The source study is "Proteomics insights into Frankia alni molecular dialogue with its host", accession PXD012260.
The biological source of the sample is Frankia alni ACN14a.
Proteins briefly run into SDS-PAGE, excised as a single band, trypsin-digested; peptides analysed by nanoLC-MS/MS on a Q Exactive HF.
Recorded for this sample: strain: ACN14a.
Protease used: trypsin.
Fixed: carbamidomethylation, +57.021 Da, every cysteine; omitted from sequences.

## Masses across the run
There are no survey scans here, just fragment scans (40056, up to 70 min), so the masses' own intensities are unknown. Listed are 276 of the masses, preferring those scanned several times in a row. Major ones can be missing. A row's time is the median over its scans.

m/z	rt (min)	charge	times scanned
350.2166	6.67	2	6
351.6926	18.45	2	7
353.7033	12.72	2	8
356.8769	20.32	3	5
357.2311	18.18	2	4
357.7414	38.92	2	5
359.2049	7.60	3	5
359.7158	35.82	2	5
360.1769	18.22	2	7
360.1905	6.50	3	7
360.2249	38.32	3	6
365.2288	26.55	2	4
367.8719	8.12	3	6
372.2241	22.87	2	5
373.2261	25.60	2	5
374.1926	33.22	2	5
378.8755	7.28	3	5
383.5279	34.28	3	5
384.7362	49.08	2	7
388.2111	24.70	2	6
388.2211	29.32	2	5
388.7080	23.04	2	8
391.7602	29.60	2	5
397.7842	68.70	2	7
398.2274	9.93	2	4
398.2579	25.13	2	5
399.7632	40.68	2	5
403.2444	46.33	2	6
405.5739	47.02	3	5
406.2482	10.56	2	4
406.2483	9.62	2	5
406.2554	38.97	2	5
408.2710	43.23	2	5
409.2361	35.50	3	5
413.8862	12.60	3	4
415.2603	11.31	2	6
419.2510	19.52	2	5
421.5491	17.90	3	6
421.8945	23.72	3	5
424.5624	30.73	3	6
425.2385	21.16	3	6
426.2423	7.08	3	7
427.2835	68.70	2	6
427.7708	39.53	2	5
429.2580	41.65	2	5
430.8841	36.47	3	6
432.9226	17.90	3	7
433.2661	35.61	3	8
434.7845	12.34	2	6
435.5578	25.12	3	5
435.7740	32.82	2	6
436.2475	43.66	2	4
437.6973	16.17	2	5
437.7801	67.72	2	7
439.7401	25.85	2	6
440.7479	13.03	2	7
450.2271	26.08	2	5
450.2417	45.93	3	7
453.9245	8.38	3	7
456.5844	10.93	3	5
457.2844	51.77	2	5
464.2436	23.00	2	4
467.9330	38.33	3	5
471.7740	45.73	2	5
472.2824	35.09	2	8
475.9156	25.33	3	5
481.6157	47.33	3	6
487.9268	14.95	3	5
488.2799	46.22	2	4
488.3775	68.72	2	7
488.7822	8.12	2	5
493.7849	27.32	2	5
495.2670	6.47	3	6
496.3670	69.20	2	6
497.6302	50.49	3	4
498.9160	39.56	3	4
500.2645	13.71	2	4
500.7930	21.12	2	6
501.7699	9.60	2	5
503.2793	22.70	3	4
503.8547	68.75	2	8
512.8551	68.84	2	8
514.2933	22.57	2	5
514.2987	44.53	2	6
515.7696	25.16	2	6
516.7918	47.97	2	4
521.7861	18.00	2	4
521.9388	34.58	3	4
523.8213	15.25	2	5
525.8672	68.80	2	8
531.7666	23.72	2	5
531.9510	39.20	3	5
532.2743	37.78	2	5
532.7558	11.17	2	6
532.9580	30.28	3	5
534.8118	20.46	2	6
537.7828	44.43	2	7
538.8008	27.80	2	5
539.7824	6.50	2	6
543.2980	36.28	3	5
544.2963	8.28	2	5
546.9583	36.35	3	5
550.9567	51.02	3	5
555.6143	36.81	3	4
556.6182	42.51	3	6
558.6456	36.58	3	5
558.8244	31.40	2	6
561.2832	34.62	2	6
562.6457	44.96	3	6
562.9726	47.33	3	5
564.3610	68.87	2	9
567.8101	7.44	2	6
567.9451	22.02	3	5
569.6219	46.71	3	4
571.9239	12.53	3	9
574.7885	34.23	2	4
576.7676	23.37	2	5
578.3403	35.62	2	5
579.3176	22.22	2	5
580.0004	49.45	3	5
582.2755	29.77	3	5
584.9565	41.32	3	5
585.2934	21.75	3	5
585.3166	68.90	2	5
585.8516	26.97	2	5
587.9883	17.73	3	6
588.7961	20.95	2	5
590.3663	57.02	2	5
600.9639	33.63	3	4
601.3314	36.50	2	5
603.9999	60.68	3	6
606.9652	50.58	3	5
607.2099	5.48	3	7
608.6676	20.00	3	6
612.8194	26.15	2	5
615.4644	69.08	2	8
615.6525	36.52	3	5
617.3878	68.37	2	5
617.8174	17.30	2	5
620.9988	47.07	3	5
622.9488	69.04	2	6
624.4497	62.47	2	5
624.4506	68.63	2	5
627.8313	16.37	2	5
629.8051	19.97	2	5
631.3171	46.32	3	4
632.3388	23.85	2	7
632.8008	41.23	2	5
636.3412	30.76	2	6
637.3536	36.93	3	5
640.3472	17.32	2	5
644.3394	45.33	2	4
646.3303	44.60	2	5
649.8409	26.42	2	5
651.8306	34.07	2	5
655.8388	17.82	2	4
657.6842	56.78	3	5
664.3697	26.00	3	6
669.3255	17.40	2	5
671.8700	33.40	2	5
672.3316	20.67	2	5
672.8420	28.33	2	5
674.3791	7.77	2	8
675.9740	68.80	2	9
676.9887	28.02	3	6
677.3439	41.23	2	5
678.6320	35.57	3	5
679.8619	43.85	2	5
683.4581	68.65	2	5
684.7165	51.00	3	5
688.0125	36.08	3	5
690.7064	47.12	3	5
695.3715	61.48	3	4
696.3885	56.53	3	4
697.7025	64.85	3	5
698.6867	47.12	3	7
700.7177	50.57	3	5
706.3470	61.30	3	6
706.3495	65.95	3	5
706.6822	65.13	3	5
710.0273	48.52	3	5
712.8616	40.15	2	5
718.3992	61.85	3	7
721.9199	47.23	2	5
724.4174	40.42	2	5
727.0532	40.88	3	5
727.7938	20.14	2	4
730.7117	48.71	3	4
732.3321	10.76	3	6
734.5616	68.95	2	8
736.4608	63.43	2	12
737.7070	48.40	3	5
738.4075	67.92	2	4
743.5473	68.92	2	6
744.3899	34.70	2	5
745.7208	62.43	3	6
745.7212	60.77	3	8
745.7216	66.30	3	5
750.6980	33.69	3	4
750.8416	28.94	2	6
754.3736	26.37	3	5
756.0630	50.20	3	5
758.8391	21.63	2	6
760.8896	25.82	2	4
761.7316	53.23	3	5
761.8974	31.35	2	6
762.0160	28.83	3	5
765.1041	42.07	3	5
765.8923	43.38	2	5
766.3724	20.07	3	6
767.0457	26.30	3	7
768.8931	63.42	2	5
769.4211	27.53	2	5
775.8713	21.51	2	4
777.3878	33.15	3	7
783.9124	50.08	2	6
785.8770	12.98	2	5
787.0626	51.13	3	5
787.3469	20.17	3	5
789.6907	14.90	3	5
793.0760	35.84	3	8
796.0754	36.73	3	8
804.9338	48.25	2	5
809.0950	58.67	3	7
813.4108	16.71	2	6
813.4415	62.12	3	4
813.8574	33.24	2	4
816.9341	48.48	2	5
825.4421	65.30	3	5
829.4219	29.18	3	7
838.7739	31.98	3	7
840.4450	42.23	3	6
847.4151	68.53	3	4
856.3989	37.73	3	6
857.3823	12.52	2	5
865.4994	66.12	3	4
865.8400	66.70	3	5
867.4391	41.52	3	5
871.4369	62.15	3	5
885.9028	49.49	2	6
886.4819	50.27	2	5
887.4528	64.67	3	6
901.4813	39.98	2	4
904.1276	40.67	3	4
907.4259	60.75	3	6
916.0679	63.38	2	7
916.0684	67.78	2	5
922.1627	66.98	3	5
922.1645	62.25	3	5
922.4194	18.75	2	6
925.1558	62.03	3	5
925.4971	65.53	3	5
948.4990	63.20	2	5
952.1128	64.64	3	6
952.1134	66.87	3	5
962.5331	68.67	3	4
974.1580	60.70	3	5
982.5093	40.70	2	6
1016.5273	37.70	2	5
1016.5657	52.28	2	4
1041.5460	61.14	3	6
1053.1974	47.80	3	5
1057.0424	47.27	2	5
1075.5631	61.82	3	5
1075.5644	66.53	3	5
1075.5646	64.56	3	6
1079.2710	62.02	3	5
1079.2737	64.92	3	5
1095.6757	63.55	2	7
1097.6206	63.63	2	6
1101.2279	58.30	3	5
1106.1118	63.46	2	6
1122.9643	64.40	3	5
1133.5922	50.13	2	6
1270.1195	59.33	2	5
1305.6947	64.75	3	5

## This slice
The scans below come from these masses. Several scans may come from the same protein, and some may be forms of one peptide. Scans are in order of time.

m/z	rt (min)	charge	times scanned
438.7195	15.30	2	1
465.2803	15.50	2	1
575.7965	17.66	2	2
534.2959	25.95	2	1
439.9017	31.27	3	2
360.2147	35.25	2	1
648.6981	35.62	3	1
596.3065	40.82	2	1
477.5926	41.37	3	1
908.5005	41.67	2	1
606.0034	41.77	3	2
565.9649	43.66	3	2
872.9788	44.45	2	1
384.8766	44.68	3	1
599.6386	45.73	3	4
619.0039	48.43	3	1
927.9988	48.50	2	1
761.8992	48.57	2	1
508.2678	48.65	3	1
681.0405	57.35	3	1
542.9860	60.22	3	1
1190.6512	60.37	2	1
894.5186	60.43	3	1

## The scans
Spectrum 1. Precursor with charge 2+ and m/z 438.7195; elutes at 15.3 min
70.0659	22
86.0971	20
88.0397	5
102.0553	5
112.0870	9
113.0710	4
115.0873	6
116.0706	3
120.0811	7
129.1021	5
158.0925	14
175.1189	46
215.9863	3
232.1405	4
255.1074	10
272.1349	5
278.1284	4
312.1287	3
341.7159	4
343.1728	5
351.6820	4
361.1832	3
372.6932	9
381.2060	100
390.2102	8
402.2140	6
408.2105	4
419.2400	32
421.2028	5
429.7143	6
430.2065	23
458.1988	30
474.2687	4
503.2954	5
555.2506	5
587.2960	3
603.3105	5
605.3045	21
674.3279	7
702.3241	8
Peptide call: DRGEPFR (99%)
Ion assignments:
70.0659	immonium P
88.0397	a1
102.0553	immonium E
112.0870	immonium R-NH3
120.0811	immonium F
158.0925	y1-NH3
175.1189	y1
255.1074	b2-NH3
272.1349	b2
278.1284	b5 2+
312.1287	b3-NH3
343.1728	int RGE
372.6932	y6-NH3 2+
381.2060	y6 2+
402.2140	y3-NH3
419.2400	y3
429.7143	p-H2O 2+
430.2065	p-NH3 2+
458.1988	b4
555.2506	b5
587.2960	y5-H2O
605.3045	y5
674.3279	a6
702.3241	b6

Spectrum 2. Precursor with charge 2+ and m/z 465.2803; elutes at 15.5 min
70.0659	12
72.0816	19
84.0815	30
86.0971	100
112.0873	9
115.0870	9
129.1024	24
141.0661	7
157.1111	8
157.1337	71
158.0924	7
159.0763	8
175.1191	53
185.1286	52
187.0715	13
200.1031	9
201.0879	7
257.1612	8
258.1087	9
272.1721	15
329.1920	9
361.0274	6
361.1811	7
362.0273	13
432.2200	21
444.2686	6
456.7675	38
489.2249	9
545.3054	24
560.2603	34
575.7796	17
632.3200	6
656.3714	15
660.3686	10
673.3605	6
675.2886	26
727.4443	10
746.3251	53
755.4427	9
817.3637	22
Peptide call: unknown
Some peaks fit a peptide that may have been co-isolated: LAADACGPR (2+, m/z 465.73): y1 175.1191, b2 185.1286, y2 272.1721, y3 329.1920, y4 489.2249, y5 560.2603, y6 675.2886, y7 746.3251, y8 817.3637

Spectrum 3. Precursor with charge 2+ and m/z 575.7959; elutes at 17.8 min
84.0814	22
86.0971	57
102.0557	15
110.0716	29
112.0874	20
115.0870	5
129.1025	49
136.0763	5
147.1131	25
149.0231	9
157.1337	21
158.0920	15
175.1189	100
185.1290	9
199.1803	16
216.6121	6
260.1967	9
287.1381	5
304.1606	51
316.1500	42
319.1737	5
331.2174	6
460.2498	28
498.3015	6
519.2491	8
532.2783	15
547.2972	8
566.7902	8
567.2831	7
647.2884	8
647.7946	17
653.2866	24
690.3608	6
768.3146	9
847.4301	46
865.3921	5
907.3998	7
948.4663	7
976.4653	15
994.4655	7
Peptide call: ILRDYGEER (99%)
Ion assignments:
86.0971	immonium L/I
102.0557	immonium E
112.0874	immonium R-NH3
136.0763	immonium Y
158.0920	y1-NH3
175.1189	y1
199.1803	a2
287.1381	y2-NH3
304.1606	y2
498.3015	b4
519.2491	y8 2+
566.7902	p-H2O 2+
567.2831	p-NH3 2+
653.2866	y5
768.3146	y6
847.4301	b7
907.3998	y7-NH3
976.4653	b8

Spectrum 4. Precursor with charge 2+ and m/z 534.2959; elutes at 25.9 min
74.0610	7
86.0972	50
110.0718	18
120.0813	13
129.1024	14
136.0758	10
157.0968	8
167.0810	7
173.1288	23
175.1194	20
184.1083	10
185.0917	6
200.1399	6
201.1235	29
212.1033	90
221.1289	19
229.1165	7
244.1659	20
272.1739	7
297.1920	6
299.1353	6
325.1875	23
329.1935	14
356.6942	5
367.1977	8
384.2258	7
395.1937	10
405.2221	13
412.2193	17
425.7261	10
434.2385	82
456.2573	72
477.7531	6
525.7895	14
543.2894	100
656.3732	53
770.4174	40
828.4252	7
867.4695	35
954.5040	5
Peptide call: ISPNISPSPR (99%)
Ion assignments:
86.0972	immonium L/I
157.0968	int SP-CO
167.0810	int SP-H2O
173.1288	a2
175.1194	y1
184.1083	int PN-CO
185.0917	int SP
201.1235	b2
212.1033	int PN
272.1739	y2
299.1353	int SPN
325.1875	int PNI
384.2258	a4
395.1937	b4-NH3
412.2193	b4
425.7261	y8-NH3 2+
434.2385	y8 2+
456.2573	y4
477.7531	y9 2+
543.2894	y5
656.3732	y6
770.4174	y7
867.4695	y8
954.5040	y9

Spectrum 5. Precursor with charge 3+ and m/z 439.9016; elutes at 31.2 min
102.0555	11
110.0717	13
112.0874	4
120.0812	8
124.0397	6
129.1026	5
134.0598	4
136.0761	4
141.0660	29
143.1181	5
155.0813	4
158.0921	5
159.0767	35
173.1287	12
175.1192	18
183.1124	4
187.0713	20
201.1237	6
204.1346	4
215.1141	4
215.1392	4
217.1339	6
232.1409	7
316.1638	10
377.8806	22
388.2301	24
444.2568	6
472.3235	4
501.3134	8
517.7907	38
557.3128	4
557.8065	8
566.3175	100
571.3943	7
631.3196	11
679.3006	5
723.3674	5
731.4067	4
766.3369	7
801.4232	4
Peptide call: GEPFRTEIGVGR (99%)
Ion assignments:
102.0555	immonium E
112.0874	immonium R-NH3
120.0812	immonium F
158.0921	y1-NH3
159.0767	a2
175.1192	y1
187.0713	b2
215.1141	y2-NH3
232.1409	y2
377.8806	y10 3+
388.2301	y4
444.2568	y8 2+
501.3134	y5
517.7907	y9 2+
557.3128	y10-H2O 2+
557.8065	y10-NH3 2+
566.3175	y10 2+
631.3196	int PFRTE
731.4067	y7

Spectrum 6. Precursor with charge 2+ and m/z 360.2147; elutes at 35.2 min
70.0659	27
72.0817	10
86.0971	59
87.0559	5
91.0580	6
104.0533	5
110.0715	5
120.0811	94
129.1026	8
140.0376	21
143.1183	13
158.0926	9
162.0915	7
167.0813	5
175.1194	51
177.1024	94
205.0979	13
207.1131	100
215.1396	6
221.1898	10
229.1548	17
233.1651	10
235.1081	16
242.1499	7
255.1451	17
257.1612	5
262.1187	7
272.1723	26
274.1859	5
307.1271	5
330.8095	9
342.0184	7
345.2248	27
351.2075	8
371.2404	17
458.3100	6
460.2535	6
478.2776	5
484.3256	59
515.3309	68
Peptide call: GFGIAVR (99%)
Ion assignments:
72.0817	immonium V
86.0971	immonium L/I
120.0811	immonium F
158.0926	y1-NH3
175.1194	y1
177.1024	a2
205.0979	b2
242.1499	int GIA
257.1612	y2-NH3
262.1187	b3
274.1859	y2
345.2248	y3
351.2075	p-H2O 2+
458.3100	y4
515.3309	y5

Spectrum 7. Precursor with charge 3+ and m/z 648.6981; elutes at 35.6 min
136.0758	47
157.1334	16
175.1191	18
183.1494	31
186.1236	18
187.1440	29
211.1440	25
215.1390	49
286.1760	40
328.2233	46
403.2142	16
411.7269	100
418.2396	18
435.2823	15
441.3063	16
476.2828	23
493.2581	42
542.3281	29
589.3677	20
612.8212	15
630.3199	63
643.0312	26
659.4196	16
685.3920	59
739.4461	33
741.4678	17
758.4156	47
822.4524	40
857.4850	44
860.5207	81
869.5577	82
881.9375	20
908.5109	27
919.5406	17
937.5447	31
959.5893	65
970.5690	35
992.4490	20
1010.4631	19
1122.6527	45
Peptide call: KGDAVTIHYVGTLLGSGKK (90%)
Ion assignments:
136.0758	immonium Y
186.1236	b2
403.2142	b8-NH3 2+
411.7269	b8 2+
476.2828	y5
493.2581	b9 2+
589.3677	y6
612.8212	b12-H2O 2+
643.0312	p-NH3 3+
685.3920	b7
822.4524	b8
860.5207	y9
908.5109	y18 2+
959.5893	y10
1122.6527	y11
Probable second peptide in the scan: TLILVKPDGVSR (2+, m/z 649.39): y1 175.1191, b2 215.1390, b3 328.2233, y4 418.2396, b4 441.3063, y6 630.3199, y7 758.4156, y8 857.4850, y9 970.5690

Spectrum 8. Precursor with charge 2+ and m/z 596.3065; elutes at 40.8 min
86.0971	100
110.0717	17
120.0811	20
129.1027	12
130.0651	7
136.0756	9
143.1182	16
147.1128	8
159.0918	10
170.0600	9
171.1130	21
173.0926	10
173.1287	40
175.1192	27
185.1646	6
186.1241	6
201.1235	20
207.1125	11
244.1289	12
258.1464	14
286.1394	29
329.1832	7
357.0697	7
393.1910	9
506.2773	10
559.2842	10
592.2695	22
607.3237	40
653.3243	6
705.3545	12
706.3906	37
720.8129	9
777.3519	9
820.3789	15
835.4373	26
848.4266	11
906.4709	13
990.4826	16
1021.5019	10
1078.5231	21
Peptide call: LGDAEVTLMSR (99%)
Ion assignments:
86.0971	immonium L/I
143.1182	a2
171.1130	b2
173.1287	int VT-CO
175.1192	y1
201.1235	int VT
258.1464	a3
286.1394	b3
393.1910	y3
506.2773	y4
607.3237	y5
706.3906	y6
835.4373	y7
906.4709	y8
1021.5019	y9
1078.5231	y10

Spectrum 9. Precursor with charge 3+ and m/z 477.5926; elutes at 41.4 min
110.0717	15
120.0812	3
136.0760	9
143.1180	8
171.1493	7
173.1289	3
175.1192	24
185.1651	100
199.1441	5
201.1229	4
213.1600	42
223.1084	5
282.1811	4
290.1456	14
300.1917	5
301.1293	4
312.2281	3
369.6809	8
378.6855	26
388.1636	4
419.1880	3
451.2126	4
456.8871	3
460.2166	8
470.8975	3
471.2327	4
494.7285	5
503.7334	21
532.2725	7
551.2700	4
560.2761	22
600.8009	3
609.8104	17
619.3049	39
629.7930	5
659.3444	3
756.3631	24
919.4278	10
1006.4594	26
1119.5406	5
Peptide call: LVVLSYHSLEDR (99%)
Ion assignments:
110.0717	immonium H
136.0760	immonium Y
171.1493	int VV-CO
173.1289	int LS-CO
175.1192	y1
185.1651	a2
199.1441	int VV
201.1229	int LS
213.1600	b2
282.1811	int VLS-H2O
290.1456	y2
300.1917	int VLS
301.1293	int YH
312.2281	b3
369.6809	y6-H2O 2+
378.6855	y6 2+
388.1636	int SYH
419.1880	y3
451.2126	y7-H2O 2+
460.2166	y7 2+
494.7285	y8-H2O 2+
503.7334	y8 2+
532.2725	y4
551.2700	y9-H2O 2+
560.2761	y9 2+
600.8009	y10-H2O 2+
609.8104	y10 2+
619.3049	y5
659.3444	y11 2+
756.3631	y6
919.4278	y7
1006.4594	y8
1119.5406	y9

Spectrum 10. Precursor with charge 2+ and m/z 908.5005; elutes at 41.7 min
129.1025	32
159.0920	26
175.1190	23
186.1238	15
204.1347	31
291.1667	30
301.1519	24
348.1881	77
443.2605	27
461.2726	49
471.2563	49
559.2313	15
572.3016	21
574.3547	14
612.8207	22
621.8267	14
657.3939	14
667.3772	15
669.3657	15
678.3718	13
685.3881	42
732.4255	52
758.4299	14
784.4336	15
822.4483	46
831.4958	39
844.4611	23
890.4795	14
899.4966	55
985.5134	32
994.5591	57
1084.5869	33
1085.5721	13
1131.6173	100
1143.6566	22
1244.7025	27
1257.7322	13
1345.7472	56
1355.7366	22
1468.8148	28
Against scan 7, the neutral mass is about 128.09 Da lighter. Shared peaks include that scan's b2, b7 and b8. Moved by the same mass: that scan's y5 to 348.1881 (y4 here), y6 to 461.2726 (y5 here), y9 to 732.4255 (y8 here), y10 to 831.4958 (y9 here), y11 to 994.5591 (y10 here).
Peptide call: KGDAVTIHYVGTLLGSGK (99%)
Ion assignments:
129.1025	y1-H2O
186.1238	b2
204.1347	y2
291.1667	y3
301.1519	b3
348.1881	y4
443.2605	y5-H2O
461.2726	y5
471.2563	b5
572.3016	b6
574.3547	y6
612.8207	b12-H2O 2+
621.8267	b12 2+
657.3939	y7-H2O
667.3772	b7-H2O
669.3657	b13-H2O 2+
678.3718	b13 2+
685.3881	b7
732.4255	y8
758.4299	y15 2+
822.4483	b8
831.4958	y9
844.4611	y17 2+
899.4966	p-H2O 2+
985.5134	b9
994.5591	y10
1084.5869	b10
1131.6173	y11
1244.7025	y12
1345.7472	y13
1355.7366	b13
1468.8148	b14

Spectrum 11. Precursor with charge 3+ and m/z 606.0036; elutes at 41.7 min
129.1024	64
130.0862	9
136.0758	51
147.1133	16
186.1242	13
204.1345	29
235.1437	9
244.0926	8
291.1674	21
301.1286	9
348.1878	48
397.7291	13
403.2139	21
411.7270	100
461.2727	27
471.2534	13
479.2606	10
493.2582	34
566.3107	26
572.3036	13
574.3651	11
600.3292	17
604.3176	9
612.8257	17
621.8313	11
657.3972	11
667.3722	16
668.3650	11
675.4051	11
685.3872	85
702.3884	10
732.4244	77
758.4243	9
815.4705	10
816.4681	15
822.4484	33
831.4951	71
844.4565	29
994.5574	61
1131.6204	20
The same neutral mass as scan 10, in a different charge state and at about the same time. Recurring here: that scan's y4, y5, y8, y9, y10, y11, y15 2+ and y17 2+.
Peptide call: KGDAVTIHYVGTLLGSGK (99%)
Ion assignments:
129.1024	y1-H2O
130.0862	y1-NH3
136.0758	immonium Y
147.1133	y1
186.1242	b2
204.1345	y2
244.0926	int GDA
291.1674	y3
301.1286	int HY
348.1878	y4
403.2139	b8-NH3 2+
411.7270	b8 2+
461.2727	y5
471.2534	b5
493.2582	b9 2+
566.3107	y11 2+
572.3036	b6
600.3292	p-NH3 3+
612.8257	b12-H2O 2+
621.8313	b12 2+
657.3972	y7-H2O
667.3722	b7-H2O
668.3650	b7-NH3
675.4051	y7
685.3872	b7
732.4244	y8
758.4243	y15 2+
822.4484	b8
831.4951	y9
844.4565	y17 2+
994.5574	y10
1131.6204	y11

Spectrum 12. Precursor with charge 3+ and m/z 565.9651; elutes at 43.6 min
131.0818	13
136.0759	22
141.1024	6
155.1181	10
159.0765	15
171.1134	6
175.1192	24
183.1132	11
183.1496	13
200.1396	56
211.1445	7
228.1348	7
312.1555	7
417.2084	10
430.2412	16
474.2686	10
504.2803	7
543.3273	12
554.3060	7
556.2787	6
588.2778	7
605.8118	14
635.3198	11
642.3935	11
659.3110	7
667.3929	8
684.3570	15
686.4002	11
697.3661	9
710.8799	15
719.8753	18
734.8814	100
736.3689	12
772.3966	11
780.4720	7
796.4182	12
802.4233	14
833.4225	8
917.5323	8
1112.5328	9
Peptide call: SAVGETYAHLLHLER (99%)
Ion assignments:
131.0818	a2
136.0759	immonium Y
159.0765	b2
175.1192	y1
554.3060	y4
667.3929	y5
719.8753	y12 2+
780.4720	y6
796.4182	y14-NH3 2+
917.5323	y7
Probable second peptide in the scan: NITVRPQDLASYYR (3+, m/z 565.96): b2 228.1348, y4 588.2778, y5 659.3110, y6 772.3966, y9 1112.5328

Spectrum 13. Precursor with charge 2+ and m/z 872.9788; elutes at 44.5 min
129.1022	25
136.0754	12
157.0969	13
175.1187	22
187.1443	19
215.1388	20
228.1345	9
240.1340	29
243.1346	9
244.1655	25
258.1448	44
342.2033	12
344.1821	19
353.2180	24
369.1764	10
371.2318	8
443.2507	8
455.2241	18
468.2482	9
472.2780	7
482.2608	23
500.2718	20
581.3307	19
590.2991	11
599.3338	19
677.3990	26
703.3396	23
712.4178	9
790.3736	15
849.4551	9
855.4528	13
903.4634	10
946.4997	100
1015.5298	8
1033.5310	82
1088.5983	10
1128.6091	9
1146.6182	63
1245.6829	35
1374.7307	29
Peptide call: GVTIEVLSPGDGKTFPK (99%)
Ion assignments:
129.1022	a2
157.0969	b2
187.1443	int TI-CO
215.1388	int TI
240.1340	b3-H2O
243.1346	int IE
244.1655	y2
258.1448	b3
342.2033	int IEV
344.1821	int TIE
353.2180	b4-H2O
371.2318	b4
443.2507	int VTIE
455.2241	int PGDGK
472.2780	a5
482.2608	b5-H2O
500.2718	b5
581.3307	b6-H2O
599.3338	b6
677.3990	y6
712.4178	b7
849.4551	y8
946.4997	y9
1015.5298	y10-H2O
1033.5310	y10
1128.6091	y11-H2O
1146.6182	y11
1245.6829	y12
1374.7307	y13

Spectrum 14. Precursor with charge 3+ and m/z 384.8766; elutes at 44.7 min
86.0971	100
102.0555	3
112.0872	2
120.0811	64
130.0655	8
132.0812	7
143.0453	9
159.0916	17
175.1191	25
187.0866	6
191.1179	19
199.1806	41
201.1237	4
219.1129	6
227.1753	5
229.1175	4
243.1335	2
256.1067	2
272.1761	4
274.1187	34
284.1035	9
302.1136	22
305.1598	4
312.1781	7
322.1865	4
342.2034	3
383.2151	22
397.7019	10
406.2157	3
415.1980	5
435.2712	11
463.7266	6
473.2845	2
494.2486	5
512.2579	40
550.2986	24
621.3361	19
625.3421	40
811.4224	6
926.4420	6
Peptide call: LIDWLEAHR (99%)
Ion assignments:
86.0971	immonium L/I
102.0555	immonium E
112.0872	immonium R-NH3
159.0916	immonium W
175.1191	y1
199.1806	a2
201.1237	int ID-CO
227.1753	b2
229.1175	int ID
243.1335	int LE
274.1187	int DW-CO
302.1136	int DW
312.1781	y2
342.2034	b3
383.2151	y3
397.7019	y6-NH3 2+
406.2157	y6 2+
415.1980	int IDW
463.7266	y7 2+
494.2486	y4-H2O
512.2579	y4
625.3421	y5
811.4224	y6
926.4420	y7

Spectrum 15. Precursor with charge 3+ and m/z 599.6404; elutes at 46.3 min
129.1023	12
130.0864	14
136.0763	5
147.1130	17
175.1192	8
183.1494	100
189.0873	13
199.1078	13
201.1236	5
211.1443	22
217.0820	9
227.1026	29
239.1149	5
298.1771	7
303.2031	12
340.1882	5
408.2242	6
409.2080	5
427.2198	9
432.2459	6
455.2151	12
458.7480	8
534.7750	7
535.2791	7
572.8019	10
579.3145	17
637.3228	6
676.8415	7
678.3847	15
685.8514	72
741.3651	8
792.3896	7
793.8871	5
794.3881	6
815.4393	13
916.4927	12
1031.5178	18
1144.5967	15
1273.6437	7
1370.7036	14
Peptide call: PISEPELDTHVFEGVK (99%)
Ion assignments:
129.1023	y1-H2O
130.0864	y1-NH3
147.1130	y1
183.1494	a2
189.0873	int SE-CO
199.1078	int EP-CO
201.1236	int IS
211.1443	b2
217.0820	int SE
227.1026	int EP
239.1149	int TH
298.1771	b3
303.2031	y3
340.1882	int PEL
408.2242	y7 2+
409.2080	b4-H2O
427.2198	b4
432.2459	y4
455.2151	int PELD
458.7480	y8 2+
572.8019	y10 2+
579.3145	y5
637.3228	y11 2+
676.8415	y12-H2O 2+
678.3847	y6
685.8514	y12 2+
741.3651	y13-H2O 2+
793.8871	y14 2+
794.3881	y14 2+ isotope
815.4393	y7
916.4927	y8
1031.5178	y9
1144.5967	y10
1273.6437	y11
1370.7036	y12

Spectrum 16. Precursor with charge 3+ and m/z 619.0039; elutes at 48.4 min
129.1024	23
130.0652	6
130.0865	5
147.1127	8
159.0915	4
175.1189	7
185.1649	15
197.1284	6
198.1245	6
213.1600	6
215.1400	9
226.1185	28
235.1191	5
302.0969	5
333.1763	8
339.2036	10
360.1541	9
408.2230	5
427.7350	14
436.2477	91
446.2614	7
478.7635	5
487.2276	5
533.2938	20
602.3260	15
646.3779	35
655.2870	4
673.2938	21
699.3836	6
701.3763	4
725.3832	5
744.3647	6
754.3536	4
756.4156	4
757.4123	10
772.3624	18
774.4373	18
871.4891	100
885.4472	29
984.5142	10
Peptide call: VIKGWDEGVPQLSLGEK (99%)
Ion assignments:
129.1024	y1-H2O
130.0865	y1-NH3
147.1127	y1
159.0915	immonium W
185.1649	a2
197.1284	int VP
198.1245	int PQ-CO
213.1600	b2
226.1185	int PQ
302.0969	int DEG
333.1763	y3
339.2036	int PQL
427.7350	y8-NH3 2+
436.2477	y8 2+
446.2614	y4
487.2276	int KGWD
533.2938	y5
646.3779	y6
699.3836	b6
757.4123	y7-NH3
774.4373	y7
871.4891	y8
885.4472	b8
984.5142	b9

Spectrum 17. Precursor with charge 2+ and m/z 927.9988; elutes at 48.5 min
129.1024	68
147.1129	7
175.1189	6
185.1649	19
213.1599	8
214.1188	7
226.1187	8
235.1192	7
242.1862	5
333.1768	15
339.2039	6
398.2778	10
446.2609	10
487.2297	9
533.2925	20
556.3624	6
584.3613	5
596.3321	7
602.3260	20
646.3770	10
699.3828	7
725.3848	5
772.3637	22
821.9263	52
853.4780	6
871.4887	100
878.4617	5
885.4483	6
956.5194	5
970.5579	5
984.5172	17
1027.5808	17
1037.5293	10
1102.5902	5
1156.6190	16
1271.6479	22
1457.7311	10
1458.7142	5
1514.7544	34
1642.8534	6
Same neutral mass as scan 16, in a different charge state and at about the same time. The peaks in common include that scan's b8, b9, y1, y3, y4, y5, y6 and y8.
Peptide call: VIKGWDEGVPQLSLGEK (99%)
Ion assignments:
129.1024	y1-H2O
147.1129	y1
185.1649	a2
213.1599	b2
226.1187	int PQ
242.1862	int IK
333.1768	y3
339.2039	int PQL
398.2778	b4
446.2609	y4
487.2297	int KGWD
533.2925	y5
556.3624	a5
584.3613	b5
646.3770	y6
699.3828	b6
821.9263	y15 2+
853.4780	y8-H2O
871.4887	y8
878.4617	y16 2+
885.4483	b8
956.5194	a9
970.5579	y9
984.5172	b9
1027.5808	y10
1156.6190	y11
1271.6479	y12
1457.7311	y13
1514.7544	y14
1642.8534	y15

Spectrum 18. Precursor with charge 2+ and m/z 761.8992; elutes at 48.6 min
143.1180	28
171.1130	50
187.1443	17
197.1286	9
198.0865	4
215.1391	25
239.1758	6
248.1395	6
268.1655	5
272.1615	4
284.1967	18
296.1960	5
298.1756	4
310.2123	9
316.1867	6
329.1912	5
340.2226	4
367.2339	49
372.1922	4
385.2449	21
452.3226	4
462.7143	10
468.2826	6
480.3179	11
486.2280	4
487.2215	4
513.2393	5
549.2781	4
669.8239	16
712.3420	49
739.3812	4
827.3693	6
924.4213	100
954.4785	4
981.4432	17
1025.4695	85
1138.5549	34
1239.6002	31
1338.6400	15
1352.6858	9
Peptide call: AVLTITPDYGYGPR (99%)
Ion assignments:
143.1180	a2
171.1130	b2
187.1443	int LT-CO
197.1286	int LT-H2O
215.1391	int LT
284.1967	b3
298.1756	int TIT-H2O
316.1867	int TIT
329.1912	y3
367.2339	b4-H2O
385.2449	b4
462.7143	y8 2+
480.3179	b5-H2O
513.2393	y9 2+
549.2781	y5
712.3420	y6
827.3693	y7
924.4213	y8
1025.4695	y9
1138.5549	y10
1239.6002	y11
1352.6858	y12

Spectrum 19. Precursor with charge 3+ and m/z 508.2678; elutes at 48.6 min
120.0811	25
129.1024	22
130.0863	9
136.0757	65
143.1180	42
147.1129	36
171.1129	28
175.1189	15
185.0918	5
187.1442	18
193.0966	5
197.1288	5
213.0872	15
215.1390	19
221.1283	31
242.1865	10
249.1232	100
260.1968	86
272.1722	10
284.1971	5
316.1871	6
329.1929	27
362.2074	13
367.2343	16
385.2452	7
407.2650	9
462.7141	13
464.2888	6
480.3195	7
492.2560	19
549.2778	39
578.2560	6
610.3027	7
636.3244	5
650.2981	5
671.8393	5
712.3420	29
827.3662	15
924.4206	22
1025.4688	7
Same neutral mass as scan 18, in a different charge state and at about the same time. The peaks in common include that scan's b4, y3, y5, y6, y7, y8, y8 2+ and y9.
Peptide call: AVLTITPDYGYGPR (99%)
Ion assignments:
136.0757	immonium Y
143.1180	a2
171.1129	b2
175.1189	y1
185.0918	int PD-CO
187.1442	int LT-CO
197.1288	int LT-H2O
213.0872	int PD
215.1390	int LT
272.1722	y2
284.1971	b3
316.1871	int TIT
329.1929	y3
367.2343	b4-H2O
385.2452	b4
462.7141	y8 2+
480.3195	b5-H2O
492.2560	y4
549.2778	y5
712.3420	y6
827.3662	y7
924.4206	y8
1025.4688	y9

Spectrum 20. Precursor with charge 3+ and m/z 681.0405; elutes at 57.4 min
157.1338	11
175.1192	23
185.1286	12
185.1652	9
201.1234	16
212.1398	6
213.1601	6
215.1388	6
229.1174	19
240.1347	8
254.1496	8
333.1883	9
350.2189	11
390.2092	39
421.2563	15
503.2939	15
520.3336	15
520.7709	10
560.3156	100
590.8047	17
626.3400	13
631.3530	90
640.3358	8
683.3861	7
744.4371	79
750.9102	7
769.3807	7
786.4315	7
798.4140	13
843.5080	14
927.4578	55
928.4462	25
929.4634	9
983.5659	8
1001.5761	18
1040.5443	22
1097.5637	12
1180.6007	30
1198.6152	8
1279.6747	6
Peptide call: LVHAVYDEIGTVLAGLGSAR (99%)
Ion assignments:
157.1338	int LA-CO
175.1192	y1
185.1286	int LA
185.1652	a2
201.1234	int TV
213.1601	b2
333.1883	y3
350.2189	b3
390.2092	y4
421.2563	b4
503.2939	y5
520.7709	b9 2+
560.3156	y6
590.8047	b11-H2O 2+
631.3530	y7
640.3358	b12-H2O 2+
683.3861	b6
744.4371	y8
798.4140	b7
843.5080	y9
927.4578	b8
983.5659	y11-H2O
1001.5761	y11
1040.5443	b9
1097.5637	b10
1180.6007	b11-H2O
1198.6152	b11
1279.6747	b12-H2O

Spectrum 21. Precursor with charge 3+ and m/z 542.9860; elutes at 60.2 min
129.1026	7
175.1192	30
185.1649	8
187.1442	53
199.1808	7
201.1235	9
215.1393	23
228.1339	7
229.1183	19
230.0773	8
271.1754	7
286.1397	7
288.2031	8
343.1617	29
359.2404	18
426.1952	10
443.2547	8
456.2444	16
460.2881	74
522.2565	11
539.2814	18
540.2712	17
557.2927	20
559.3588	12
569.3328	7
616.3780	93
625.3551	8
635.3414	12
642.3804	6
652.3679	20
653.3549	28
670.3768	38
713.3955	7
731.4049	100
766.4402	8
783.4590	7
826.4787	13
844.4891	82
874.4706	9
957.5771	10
Peptide call: TLLDNLIIDGVTAIR (99%)
Ion assignments:
175.1192	y1
187.1442	a2
201.1235	int VT
215.1393	b2
228.1339	int NL
229.1183	int LD
230.0773	int DN
271.1754	y2-NH3
286.1397	int IDG
288.2031	y2
343.1617	int LDN
359.2404	y3
443.2547	b4
456.2444	int LLDN
460.2881	y4
539.2814	b5-H2O
540.2712	b5-NH3
557.2927	b5
559.3588	y5
616.3780	y6
642.3804	a6
652.3679	b6-H2O
653.3549	b6-NH3
670.3768	b6
713.3955	y7-H2O
731.4049	y7
766.4402	b7-NH3
783.4590	b7
826.4787	y8-H2O
844.4891	y8
957.5771	y9

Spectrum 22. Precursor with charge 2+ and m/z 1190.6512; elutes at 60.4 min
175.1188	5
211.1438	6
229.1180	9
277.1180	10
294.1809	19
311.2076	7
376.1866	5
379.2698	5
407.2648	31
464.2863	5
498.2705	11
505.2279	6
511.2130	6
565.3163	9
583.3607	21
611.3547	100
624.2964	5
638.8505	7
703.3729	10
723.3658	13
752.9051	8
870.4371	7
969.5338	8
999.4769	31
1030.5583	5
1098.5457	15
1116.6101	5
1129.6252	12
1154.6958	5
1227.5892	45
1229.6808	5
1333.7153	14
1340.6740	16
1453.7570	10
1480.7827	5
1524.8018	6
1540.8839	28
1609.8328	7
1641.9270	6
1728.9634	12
Peptide call: GFPPVIPPNSDLVFEVELLAIN (60%) / something else (40%)
Ion assignments:
229.1180	y2-NH3
294.1809	int PPV
376.1866	int VFE
407.2648	int PPVI
498.2705	b5
505.2279	int FEVE
511.2130	int PPNSD
583.3607	a6
611.3547	b6
624.2964	int PPNSDL
1333.7153	b13
1480.7827	b14
1609.8328	b15

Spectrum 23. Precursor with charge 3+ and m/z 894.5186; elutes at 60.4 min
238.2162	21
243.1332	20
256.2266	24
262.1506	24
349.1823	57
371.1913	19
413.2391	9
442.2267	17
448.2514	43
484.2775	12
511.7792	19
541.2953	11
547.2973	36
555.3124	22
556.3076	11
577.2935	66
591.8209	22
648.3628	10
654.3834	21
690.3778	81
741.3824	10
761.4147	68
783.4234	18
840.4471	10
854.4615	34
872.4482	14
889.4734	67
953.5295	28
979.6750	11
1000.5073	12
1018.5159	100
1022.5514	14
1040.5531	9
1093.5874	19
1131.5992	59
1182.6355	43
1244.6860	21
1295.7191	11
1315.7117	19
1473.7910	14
Peptide call: no confident match

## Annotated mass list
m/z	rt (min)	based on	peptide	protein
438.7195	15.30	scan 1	DRGEPFR	fklB
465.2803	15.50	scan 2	unlabelled	-
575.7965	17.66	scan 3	ILRDYGEER	rsmH
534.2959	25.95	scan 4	ISPNISPSPR	Metallo-beta-lactamase domain-containing protein (Q0RIQ0)
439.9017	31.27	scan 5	GEPFRTEIGVGR	fklB
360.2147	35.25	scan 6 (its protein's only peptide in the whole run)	GFGIAVR	Tellurium resistance protein terE (Q0RPY1) (rests on one peptide)
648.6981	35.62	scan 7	KGDAVTIHYVGTLLGSGKK	fklB
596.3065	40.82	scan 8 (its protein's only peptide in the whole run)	LGDAEVTLMSR	Monooxygenase (Q0RKU8) (rests on one peptide)
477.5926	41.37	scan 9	LVVLSYHSLEDR	rsmH
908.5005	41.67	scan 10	KGDAVTIHYVGTLLGSGK	fklB
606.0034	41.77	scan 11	KGDAVTIHYVGTLLGSGK	fklB
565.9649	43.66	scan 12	SAVGETYAHLLHLER	Metallo-beta-lactamase domain-containing protein (Q0RIQ0)
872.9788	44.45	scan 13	GVTIEVLSPGDGKTFPK	fklB
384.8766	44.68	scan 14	LIDWLEAHR	Uncharacterized protein (Q0RSQ4)
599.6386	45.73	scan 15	PISEPELDTHVFEGVK	Uncharacterized protein (Q0RSQ4)
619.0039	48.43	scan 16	VIKGWDEGVPQLSLGEK	fklB
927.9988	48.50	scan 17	VIKGWDEGVPQLSLGEK	fklB
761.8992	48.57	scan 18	AVLTITPDYGYGPR	fklB
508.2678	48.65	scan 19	AVLTITPDYGYGPR	fklB
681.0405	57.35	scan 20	LVHAVYDEIGTVLAGLGSAR	rsmH
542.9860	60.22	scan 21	TLLDNLIIDGVTAIR	Uncharacterized protein (Q0RSQ4)
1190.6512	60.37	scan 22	GFPPVIPPNSDLVFEVELLAIN (uncertain)	fklB, if the peptide is right
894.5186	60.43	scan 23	unlabelled	-

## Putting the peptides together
- Scans 1, 5, 7, 10, 11, 13, 16, 17, 18 and 19: 7 peptides of Peptidyl-prolyl cis-trans isomerase (fklB, Q0RKE4). These scans cover residues 2-37 and 43-87 of its 109 residues. Scan 22 may belong here too.
- Scans 3, 9 and 20: 3 peptides of Ribosomal RNA small subunit methyltransferase H (rsmH, Q0RNP9). These scans cover residues 75-94, 151-159 and 238-249 of its 325 residues.
- Scans 4 and 12: 2 peptides of Metallo-beta-lactamase domain-containing protein (FRAAL3975, Q0RIQ0). These scans cover residues 221-230 and 318-332 of its 368 residues.
- Scans 14, 15 and 21: 3 peptides of Uncharacterized protein (FRAAL0733, Q0RSQ4). These scans cover residues 30-45, 136-144 and 292-306 of its 310 residues.